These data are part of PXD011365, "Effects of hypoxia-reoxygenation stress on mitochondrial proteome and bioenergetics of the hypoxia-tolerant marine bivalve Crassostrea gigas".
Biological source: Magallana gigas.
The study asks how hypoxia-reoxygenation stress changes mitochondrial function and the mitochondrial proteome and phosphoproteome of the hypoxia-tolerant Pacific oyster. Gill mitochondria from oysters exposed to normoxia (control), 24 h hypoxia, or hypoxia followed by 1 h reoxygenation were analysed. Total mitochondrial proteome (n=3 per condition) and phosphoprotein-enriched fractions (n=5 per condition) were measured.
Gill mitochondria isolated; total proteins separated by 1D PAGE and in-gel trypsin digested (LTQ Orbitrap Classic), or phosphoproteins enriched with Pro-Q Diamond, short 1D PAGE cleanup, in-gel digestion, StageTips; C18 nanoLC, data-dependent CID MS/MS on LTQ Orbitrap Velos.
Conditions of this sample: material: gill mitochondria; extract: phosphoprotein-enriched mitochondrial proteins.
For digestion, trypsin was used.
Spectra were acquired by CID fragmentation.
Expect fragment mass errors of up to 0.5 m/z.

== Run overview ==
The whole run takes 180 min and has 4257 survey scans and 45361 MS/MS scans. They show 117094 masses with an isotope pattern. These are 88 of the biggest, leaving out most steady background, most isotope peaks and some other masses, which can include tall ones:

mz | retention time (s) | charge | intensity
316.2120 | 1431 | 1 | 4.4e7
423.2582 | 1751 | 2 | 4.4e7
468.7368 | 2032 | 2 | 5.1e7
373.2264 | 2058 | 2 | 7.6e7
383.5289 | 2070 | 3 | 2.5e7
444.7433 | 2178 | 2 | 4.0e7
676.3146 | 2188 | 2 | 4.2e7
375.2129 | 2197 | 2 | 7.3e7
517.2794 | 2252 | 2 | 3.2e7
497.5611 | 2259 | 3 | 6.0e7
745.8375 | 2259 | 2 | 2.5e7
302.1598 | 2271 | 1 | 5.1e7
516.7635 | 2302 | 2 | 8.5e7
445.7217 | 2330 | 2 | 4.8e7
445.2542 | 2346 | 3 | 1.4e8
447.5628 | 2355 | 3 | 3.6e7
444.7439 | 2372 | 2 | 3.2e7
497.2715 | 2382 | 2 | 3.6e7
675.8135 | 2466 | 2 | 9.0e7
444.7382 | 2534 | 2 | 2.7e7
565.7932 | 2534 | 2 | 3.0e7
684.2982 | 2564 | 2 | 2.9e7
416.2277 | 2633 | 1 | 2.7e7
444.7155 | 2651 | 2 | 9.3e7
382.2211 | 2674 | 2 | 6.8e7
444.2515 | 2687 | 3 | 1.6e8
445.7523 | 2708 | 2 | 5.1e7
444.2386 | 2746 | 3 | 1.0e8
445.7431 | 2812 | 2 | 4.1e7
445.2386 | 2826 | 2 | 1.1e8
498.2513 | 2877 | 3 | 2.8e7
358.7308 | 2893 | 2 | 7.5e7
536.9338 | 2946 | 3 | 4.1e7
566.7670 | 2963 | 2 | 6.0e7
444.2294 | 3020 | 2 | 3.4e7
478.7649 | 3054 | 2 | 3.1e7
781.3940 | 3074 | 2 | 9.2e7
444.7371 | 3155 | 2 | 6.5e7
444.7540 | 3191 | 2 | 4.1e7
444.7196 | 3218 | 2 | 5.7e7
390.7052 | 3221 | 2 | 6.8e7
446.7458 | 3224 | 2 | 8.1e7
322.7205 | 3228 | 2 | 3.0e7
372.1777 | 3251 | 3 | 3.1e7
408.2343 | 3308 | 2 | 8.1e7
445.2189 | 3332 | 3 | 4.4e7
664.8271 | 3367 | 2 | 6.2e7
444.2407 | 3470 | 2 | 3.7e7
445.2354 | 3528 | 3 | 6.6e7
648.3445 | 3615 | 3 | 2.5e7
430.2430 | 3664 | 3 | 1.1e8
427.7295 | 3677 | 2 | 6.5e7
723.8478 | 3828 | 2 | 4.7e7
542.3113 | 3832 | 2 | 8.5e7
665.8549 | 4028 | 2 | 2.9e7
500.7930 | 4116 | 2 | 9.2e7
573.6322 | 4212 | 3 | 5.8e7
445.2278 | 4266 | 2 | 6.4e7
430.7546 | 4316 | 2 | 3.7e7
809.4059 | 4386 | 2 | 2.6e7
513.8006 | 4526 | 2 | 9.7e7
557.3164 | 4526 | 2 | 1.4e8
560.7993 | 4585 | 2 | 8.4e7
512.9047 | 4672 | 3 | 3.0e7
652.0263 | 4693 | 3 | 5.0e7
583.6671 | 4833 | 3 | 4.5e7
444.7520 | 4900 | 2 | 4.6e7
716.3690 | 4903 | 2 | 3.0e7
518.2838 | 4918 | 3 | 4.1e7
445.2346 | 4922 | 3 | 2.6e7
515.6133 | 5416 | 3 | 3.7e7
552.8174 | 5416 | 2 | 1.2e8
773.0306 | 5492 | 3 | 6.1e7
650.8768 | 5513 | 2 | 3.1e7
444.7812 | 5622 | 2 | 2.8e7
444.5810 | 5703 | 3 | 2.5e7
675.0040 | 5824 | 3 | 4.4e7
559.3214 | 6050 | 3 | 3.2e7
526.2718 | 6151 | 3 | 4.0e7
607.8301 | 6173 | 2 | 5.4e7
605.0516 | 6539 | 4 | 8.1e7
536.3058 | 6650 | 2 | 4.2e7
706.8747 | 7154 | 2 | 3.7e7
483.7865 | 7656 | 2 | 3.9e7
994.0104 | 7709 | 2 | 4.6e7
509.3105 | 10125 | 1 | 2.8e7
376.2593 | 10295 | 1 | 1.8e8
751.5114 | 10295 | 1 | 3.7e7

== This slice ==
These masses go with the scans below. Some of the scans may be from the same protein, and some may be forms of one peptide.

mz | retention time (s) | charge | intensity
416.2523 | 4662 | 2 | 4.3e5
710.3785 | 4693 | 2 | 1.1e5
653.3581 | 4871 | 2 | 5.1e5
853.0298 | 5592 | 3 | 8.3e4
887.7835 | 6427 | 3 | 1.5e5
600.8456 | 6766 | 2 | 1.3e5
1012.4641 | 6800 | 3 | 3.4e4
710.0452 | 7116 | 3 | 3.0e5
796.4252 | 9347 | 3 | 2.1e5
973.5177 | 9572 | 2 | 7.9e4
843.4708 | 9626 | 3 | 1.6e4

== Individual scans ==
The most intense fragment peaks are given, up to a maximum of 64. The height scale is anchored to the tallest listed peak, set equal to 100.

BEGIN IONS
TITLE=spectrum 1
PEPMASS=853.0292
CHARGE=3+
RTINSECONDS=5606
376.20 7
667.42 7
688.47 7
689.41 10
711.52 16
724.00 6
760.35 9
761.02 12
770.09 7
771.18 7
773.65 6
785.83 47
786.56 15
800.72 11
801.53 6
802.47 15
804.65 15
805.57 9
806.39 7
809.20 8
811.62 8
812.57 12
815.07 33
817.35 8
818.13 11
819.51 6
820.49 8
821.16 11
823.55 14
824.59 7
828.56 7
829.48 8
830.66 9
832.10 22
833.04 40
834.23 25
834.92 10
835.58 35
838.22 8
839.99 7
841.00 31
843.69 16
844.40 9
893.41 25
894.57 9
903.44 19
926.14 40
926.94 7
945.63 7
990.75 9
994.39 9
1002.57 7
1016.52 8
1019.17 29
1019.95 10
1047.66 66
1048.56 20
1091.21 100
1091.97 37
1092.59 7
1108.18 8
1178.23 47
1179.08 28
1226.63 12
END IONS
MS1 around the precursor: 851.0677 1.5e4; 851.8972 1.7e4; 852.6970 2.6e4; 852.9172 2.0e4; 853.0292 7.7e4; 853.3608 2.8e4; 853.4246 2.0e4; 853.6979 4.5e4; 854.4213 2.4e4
Assignment: no reliable match

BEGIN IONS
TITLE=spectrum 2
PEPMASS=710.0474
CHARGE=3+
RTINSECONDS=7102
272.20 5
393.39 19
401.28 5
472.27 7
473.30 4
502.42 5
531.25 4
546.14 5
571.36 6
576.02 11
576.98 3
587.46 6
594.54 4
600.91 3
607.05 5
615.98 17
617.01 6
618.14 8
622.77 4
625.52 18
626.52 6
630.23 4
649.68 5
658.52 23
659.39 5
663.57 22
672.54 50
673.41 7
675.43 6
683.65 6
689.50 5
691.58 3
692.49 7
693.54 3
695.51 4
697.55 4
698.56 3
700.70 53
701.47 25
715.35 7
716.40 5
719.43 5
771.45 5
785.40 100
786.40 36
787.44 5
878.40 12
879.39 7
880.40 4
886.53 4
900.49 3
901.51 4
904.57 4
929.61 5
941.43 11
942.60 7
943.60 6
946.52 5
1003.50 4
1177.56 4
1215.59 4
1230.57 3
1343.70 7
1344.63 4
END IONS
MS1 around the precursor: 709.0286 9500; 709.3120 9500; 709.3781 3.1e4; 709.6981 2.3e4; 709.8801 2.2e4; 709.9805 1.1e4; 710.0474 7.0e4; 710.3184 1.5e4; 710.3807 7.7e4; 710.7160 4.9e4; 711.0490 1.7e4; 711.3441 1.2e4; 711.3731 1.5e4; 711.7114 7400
Assignment: LKSEIC[Carbamidomethyl]TLLEGVPESDLPK - 0.99
Protein: T-complex protein 11-like protein 1 (A0A8W8JBW4, Magallana gigas)
Explained peaks: {"393.39": "y7 2+", "472.27": "y4", "571.36": "b5", "594.54": "b10 2+", "622.77": "b11 2+", "663.57": "b12-H2O 2+", "672.54": "b12 2+", "785.40": "y7", "786.40": "y7 isotope", "878.40": "b16-NH3 2+", "886.53": "b16 2+", "900.49": "y16 2+", "941.43": "y9", "942.60": "y9 isotope", "1343.70": "b12", "1344.63": "b12 isotope"}

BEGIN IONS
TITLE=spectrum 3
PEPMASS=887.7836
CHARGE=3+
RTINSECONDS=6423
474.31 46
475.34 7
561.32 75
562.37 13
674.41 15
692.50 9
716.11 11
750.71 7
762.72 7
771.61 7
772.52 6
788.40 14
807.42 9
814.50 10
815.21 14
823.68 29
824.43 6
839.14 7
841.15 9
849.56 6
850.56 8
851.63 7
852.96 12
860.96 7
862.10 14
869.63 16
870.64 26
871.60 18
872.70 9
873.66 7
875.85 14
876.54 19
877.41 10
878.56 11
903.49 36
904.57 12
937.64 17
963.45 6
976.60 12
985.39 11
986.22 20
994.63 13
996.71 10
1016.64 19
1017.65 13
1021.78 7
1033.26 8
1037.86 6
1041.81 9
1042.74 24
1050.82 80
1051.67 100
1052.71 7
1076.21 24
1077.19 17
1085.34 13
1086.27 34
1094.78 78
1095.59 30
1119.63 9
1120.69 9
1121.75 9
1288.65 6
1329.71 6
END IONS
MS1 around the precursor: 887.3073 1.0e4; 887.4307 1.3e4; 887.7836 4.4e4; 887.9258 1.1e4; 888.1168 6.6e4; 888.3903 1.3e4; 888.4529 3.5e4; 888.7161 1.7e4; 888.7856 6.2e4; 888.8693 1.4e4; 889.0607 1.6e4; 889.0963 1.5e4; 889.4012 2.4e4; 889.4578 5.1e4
Assignment: SLQFSEPSKDPLTSQIDNLSPTTR - 0.90
Protein: Protein kinase domain-containing protein (A0A8W8N6F6, Magallana gigas)
Explained peaks: {"474.31": "y4", "475.34": "y4 isotope", "561.32": "y5", "562.37": "y5 isotope", "674.41": "y6", "692.50": "b6", "716.11": "b13 2+", "788.40": "y7", "814.50": "b15-H2O 2+", "823.68": "b15 2+", "876.54": "b8", "877.41": "b8 isotope", "903.49": "y8", "904.57": "y8 isotope", "937.64": "b17 2+", "976.60": "y18-H2O 2+ or a9", "994.63": "b18 2+", "1016.64": "y9", "1017.65": "y9 isotope", "1094.78": "b20 2+", "1119.63": "b10", "1329.71": "b12"}

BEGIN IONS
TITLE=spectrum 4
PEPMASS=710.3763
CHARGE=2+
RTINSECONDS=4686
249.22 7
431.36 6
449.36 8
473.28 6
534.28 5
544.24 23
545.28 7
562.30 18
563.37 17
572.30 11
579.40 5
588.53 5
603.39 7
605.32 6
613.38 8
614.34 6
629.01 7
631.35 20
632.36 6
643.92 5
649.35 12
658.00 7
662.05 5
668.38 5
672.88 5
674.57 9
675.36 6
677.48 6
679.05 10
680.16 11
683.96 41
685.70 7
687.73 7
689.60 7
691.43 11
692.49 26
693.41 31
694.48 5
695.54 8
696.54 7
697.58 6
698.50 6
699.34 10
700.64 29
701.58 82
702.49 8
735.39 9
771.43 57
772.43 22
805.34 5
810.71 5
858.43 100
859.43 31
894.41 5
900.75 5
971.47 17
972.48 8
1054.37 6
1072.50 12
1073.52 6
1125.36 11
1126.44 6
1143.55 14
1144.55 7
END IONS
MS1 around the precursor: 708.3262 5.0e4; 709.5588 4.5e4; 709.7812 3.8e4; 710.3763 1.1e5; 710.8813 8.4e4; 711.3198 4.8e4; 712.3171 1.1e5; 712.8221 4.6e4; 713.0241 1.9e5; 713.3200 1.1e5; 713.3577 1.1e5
Assignment: YLATLSPEEIQR - 0.99
Protein: Integrin beta (CGI_10009281, K1QUZ5, Magallana gigas)
Explained peaks: {"249.22": "a2", "431.36": "b4-H2O", "449.36": "b4", "534.28": "a5", "544.24": "b5-H2O", "562.30": "b5", "572.30": "y10 2+", "629.01": "y11 2+", "631.35": "b6-H2O", "632.36": "b6-H2O isotope", "649.35": "b6", "701.58": "p-H2O 2+", "771.43": "y6", "772.43": "y6 isotope", "858.43": "y7", "859.43": "y7 isotope", "971.47": "y8", "972.48": "y8 isotope", "1072.50": "y9", "1073.52": "y9 isotope", "1143.55": "y10", "1144.55": "y10 isotope"}

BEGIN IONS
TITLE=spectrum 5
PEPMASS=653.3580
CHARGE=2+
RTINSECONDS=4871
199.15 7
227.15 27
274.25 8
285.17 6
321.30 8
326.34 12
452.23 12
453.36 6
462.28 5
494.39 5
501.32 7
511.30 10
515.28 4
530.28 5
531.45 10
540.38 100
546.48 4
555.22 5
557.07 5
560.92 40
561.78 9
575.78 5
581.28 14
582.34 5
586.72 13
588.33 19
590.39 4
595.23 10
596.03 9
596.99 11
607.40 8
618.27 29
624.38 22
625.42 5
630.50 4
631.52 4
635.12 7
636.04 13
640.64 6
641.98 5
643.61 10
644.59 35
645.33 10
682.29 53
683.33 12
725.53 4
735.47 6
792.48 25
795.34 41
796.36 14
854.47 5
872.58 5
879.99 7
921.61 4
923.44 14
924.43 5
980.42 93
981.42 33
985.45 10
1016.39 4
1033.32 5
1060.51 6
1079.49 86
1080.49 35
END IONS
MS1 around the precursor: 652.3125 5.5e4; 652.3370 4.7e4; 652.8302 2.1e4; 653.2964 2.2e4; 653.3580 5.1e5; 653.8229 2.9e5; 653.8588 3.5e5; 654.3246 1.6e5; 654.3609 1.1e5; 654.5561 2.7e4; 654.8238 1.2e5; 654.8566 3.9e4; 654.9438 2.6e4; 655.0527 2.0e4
Assignment: LLVGQITEMSSK - 0.99
Protein: T-complex protein 11-like protein 1 (A0A8W8JBW4, Magallana gigas)
Explained peaks: {"199.15": "a2", "227.15": "b2", "321.30": "y3", "326.34": "b3", "452.23": "y4", "462.28": "y8 2+", "494.39": "b5-NH3", "511.30": "b5", "531.45": "y10-H2O 2+", "540.38": "y10 2+", "581.28": "y5", "582.34": "y5 isotope", "596.99": "y11 2+", "607.40": "b6-NH3", "624.38": "b6", "625.42": "b6 isotope", "644.59": "p-H2O 2+", "645.33": "p-NH3 2+", "682.29": "y6", "683.33": "y6 isotope", "725.53": "b7", "795.34": "y7", "796.36": "y7 isotope", "854.47": "b8", "923.44": "y8", "924.43": "y8 isotope", "980.42": "y9", "981.42": "y9 isotope", "985.45": "b9", "1079.49": "y10", "1080.49": "y10 isotope"}

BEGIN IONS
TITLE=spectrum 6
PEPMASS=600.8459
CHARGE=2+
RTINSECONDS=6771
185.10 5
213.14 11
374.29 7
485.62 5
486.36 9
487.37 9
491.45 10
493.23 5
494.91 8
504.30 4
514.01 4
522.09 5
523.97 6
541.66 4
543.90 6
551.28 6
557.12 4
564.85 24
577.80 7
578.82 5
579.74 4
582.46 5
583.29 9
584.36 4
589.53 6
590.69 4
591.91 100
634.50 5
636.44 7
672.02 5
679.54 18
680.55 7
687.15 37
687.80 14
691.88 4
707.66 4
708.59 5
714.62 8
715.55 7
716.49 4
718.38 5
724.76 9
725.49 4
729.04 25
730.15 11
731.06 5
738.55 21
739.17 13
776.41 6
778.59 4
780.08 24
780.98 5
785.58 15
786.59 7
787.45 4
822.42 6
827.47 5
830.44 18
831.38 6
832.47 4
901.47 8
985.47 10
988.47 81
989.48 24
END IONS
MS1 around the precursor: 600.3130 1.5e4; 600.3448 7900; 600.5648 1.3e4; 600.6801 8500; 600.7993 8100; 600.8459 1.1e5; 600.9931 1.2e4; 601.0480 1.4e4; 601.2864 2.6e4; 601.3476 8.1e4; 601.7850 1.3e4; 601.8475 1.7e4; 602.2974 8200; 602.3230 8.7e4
Assignment: VLSADDILNLK - 0.99
Protein: Protein kinase domain-containing protein (A0A8W8N6F6, Magallana gigas)
Explained peaks: {"185.10": "a2", "213.14": "b2", "374.29": "y3", "487.37": "y4", "551.28": "y10 2+", "583.29": "b6-H2O", "584.36": "b6-H2O isotope", "591.91": "p-H2O 2+", "827.47": "b8", "830.44": "y7", "831.38": "y7 isotope", "901.47": "y8", "988.47": "y9", "989.48": "y9 isotope"}

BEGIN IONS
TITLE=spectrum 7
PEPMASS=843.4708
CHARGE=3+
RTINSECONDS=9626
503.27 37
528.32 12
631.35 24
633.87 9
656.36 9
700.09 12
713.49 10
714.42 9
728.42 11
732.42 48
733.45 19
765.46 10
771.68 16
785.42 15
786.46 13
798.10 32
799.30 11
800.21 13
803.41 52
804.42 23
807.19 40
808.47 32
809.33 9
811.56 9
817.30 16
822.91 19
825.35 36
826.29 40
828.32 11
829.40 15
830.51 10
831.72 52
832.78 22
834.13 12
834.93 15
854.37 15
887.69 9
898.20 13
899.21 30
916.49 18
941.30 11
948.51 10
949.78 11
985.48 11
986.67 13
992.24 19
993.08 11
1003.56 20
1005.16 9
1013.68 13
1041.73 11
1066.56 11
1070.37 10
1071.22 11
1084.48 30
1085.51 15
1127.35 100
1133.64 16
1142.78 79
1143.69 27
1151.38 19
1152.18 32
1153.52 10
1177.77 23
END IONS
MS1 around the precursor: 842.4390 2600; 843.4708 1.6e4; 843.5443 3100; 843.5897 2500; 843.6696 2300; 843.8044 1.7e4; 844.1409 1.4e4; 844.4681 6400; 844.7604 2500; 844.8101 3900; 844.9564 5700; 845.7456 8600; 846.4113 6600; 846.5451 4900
Assignment: LISDVQDTLVSLLQSLATQNLTR - 0.99
Protein: HEAT repeat-containing protein 5A (A0A8W8HVP9, Magallana gigas)
Explained peaks: {"503.27": "y4", "528.32": "b5", "631.35": "y5", "656.36": "b6", "732.42": "y6", "733.45": "y6 isotope", "785.42": "y7-H2O", "798.10": "b15-H2O 2+", "803.41": "y7", "804.42": "y7 isotope", "807.19": "b15 2+", "899.21": "b17 2+", "916.49": "y8", "949.78": "b18 2+", "985.48": "b9", "1003.56": "y9", "1013.68": "b19 2+", "1066.56": "b10-H2O", "1084.48": "b10", "1085.51": "b10 isotope", "1127.35": "b21 2+", "1177.77": "b22 2+"}

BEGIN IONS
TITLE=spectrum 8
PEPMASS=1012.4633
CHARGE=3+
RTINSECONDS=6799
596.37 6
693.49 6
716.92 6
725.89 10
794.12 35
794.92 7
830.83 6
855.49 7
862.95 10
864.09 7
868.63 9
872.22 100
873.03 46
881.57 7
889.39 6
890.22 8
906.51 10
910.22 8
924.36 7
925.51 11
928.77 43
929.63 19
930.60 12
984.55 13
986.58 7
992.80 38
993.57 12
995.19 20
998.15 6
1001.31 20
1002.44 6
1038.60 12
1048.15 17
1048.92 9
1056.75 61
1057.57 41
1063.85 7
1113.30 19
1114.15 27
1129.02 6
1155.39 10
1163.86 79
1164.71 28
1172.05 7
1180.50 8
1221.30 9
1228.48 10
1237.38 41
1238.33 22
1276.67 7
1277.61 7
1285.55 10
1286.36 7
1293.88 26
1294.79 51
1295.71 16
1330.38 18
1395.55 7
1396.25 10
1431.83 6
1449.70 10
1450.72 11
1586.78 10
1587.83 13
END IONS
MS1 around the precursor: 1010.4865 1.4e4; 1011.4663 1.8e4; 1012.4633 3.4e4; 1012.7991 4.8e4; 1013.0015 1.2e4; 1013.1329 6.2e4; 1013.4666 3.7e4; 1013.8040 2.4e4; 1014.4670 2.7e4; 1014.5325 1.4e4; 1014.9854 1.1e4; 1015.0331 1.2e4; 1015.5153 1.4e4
Assignment: MDMANFTIQQIRPYC[Carbamidomethyl]QQQSVEYER - 0.99
Protein: T-complex protein 11-like protein 1 (A0A8W8JBW4, Magallana gigas)
Explained peaks: {"596.37": "y4", "794.12": "y12 2+", "855.49": "b14 2+", "872.22": "y13 2+", "906.51": "b8-H2O", "924.36": "b8", "928.77": "y14 2+", "992.80": "y15 2+", "1038.60": "y8", "1056.75": "y16 2+", "1113.30": "y17 2+", "1163.86": "y18 2+", "1180.50": "b10", "1237.38": "y19 2+", "1395.55": "y22 2+", "1449.70": "b12", "1450.72": "b12 isotope", "1586.78": "y12"}

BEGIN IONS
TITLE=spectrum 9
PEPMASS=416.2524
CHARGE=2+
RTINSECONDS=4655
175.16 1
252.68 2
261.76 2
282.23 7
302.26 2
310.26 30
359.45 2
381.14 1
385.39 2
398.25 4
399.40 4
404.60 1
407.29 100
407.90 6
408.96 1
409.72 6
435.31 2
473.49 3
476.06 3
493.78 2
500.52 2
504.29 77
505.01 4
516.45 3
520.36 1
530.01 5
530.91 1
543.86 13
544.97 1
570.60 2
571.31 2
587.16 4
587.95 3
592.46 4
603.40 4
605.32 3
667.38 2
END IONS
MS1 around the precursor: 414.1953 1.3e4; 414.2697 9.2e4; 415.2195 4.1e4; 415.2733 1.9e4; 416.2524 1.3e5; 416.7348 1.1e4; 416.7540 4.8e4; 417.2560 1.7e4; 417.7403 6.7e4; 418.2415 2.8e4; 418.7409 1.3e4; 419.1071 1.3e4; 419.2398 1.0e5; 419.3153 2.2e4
Assignment: EVVPLFK - 0.85
Protein: T-complex protein 11-like protein 1 (A0A8W8JBW4, Magallana gigas)
Explained peaks: {"252.68": "y4 2+", "302.26": "y5 2+", "310.26": "b3-H2O", "504.29": "y4", "603.40": "y5"}

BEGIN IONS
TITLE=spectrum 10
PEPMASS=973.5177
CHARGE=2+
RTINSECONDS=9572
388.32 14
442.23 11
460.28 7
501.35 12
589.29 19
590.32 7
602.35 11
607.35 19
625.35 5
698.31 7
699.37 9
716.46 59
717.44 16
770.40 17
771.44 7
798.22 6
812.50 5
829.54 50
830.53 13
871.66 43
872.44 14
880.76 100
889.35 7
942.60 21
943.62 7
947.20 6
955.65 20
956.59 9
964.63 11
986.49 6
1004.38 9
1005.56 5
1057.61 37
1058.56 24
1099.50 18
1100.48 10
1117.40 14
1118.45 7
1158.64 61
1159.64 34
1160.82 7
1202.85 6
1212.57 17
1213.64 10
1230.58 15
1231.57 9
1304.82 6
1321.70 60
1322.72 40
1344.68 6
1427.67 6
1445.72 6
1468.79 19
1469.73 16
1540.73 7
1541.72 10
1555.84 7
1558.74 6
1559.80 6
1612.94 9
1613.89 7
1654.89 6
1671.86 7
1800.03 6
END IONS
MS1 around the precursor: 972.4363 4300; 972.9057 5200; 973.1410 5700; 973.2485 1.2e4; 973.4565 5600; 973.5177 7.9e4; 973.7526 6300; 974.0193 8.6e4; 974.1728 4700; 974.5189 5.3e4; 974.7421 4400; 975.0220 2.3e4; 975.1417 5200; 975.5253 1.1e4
Assignment: SVFGSFYTDIINTLLQK - 0.99
Protein: T-complex protein 11-like protein 1 (A0A8W8JBW4, Magallana gigas)
Explained peaks: {"388.32": "y3", "460.28": "b5-H2O", "501.35": "y4", "602.35": "y5", "607.35": "b6-H2O", "625.35": "b6", "698.31": "y6-H2O", "699.37": "y6-NH3", "716.46": "y6", "717.44": "y6 isotope", "770.40": "b7-H2O", "771.44": "b7-H2O isotope", "812.50": "y7-NH3", "829.54": "y7", "830.53": "y7 isotope", "871.66": "y15-H2O 2+", "880.76": "y15 2+", "889.35": "b8", "942.60": "y8", "943.62": "y8 isotope", "964.63": "p-H2O 2+", "986.49": "b9-H2O", "1004.38": "b9", "1005.56": "b9 isotope", "1057.61": "y9", "1058.56": "y9 isotope", "1099.50": "b10-H2O", "1100.48": "b10-H2O isotope", "1117.40": "b10", "1118.45": "b10 isotope", "1158.64": "y10", "1159.64": "y10 isotope", "1212.57": "b11-H2O", "1213.64": "b11-H2O isotope", "1230.58": "b11", "1231.57": "b11 isotope", "1304.82": "y11-NH3", "1321.70": "y11", "1322.72": "y11 isotope", "1344.68": "b12", "1427.67": "b13-H2O", "1445.72": "b13", "1468.79": "y12", "1469.73": "y12 isotope", "1540.73": "b14-H2O", "1541.72": "b14-NH3", "1555.84": "y13", "1558.74": "b14", "1559.80": "b14 isotope", "1612.94": "y14", "1613.89": "y14 isotope", "1654.89": "b15-NH3", "1671.86": "b15", "1800.03": "b16"}

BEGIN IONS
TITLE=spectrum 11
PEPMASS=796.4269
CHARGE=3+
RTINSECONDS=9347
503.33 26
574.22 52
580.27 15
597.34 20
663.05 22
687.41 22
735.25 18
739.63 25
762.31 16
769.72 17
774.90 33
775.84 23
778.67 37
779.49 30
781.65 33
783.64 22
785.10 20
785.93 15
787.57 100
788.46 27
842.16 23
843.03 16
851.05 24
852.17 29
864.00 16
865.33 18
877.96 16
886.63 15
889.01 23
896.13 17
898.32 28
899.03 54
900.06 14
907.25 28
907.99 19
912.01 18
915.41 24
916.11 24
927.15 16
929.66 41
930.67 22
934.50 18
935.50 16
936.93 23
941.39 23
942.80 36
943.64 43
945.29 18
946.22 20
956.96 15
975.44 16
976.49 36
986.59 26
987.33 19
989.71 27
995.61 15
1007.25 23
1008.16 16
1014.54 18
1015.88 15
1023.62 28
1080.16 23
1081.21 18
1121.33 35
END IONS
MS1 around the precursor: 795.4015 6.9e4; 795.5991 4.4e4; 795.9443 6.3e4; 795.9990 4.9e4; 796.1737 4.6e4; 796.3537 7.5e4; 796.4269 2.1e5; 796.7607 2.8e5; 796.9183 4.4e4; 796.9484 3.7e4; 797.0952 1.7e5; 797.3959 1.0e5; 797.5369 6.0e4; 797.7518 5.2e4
Assignment: NNIGVVSQEPILFGMTIAENIK - 0.99
Protein: Multidrug resistance protein 1 (CGI_10017999, K1QDF1, Magallana gigas)
Explained peaks: {"503.33": "y4", "574.22": "y5", "580.27": "b6-NH3", "597.34": "b6", "687.41": "y6", "851.05": "b16 2+", "896.13": "y16 2+", "941.39": "b9", "942.80": "b18 2+", "976.49": "y9", "1023.62": "y19 2+", "1080.16": "y20 2+", "1121.33": "b21 2+"}

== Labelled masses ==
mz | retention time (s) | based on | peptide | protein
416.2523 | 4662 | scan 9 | EVVPLFK | T-complex protein 11-like protein 1 (A0A8W8JBW4)
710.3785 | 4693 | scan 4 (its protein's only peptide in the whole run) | YLATLSPEEIQR | Integrin beta (K1QUZ5) (rests on one peptide)
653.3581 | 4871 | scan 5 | LLVGQITEMSSK | T-complex protein 11-like protein 1 (A0A8W8JBW4)
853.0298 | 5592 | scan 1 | unknown | -
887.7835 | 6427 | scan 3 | SLQFSEPSKDPLTSQIDNLSPTTR | Protein kinase domain-containing protein (A0A8W8N6F6)
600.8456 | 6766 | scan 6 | VLSADDILNLK | Protein kinase domain-containing protein (A0A8W8N6F6)
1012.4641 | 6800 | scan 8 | MDMANFTIQQIRPYC[Carbamidomethyl]QQQSVEYER | T-complex protein 11-like protein 1 (A0A8W8JBW4)
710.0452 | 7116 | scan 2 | LKSEIC[Carbamidomethyl]TLLEGVPESDLPK | T-complex protein 11-like protein 1 (A0A8W8JBW4)
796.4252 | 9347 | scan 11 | NNIGVVSQEPILFGMTIAENIK | Multidrug resistance protein 1 (K1QDF1)
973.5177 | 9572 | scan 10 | SVFGSFYTDIINTLLQK | T-complex protein 11-like protein 1 (A0A8W8JBW4)
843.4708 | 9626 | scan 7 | LISDVQDTLVSLLQSLATQNLTR | HEAT repeat-containing protein 5A (A0A8W8HVP9)

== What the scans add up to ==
- Scans 2, 5, 8, 9 and 10: 5 peptides of T-complex protein 11-like protein 1 (A0A8W8JBW4, Magallana gigas). These scans cover residues 215-221, 232-255, 373-391, 423-434 and 491-507 of its 574 residues.
- Scans 3 and 6: 2 peptides of Protein kinase domain-containing protein (A0A8W8N6F6, Magallana gigas). These scans cover residues 51-74 and 395-405 of its 479 residues.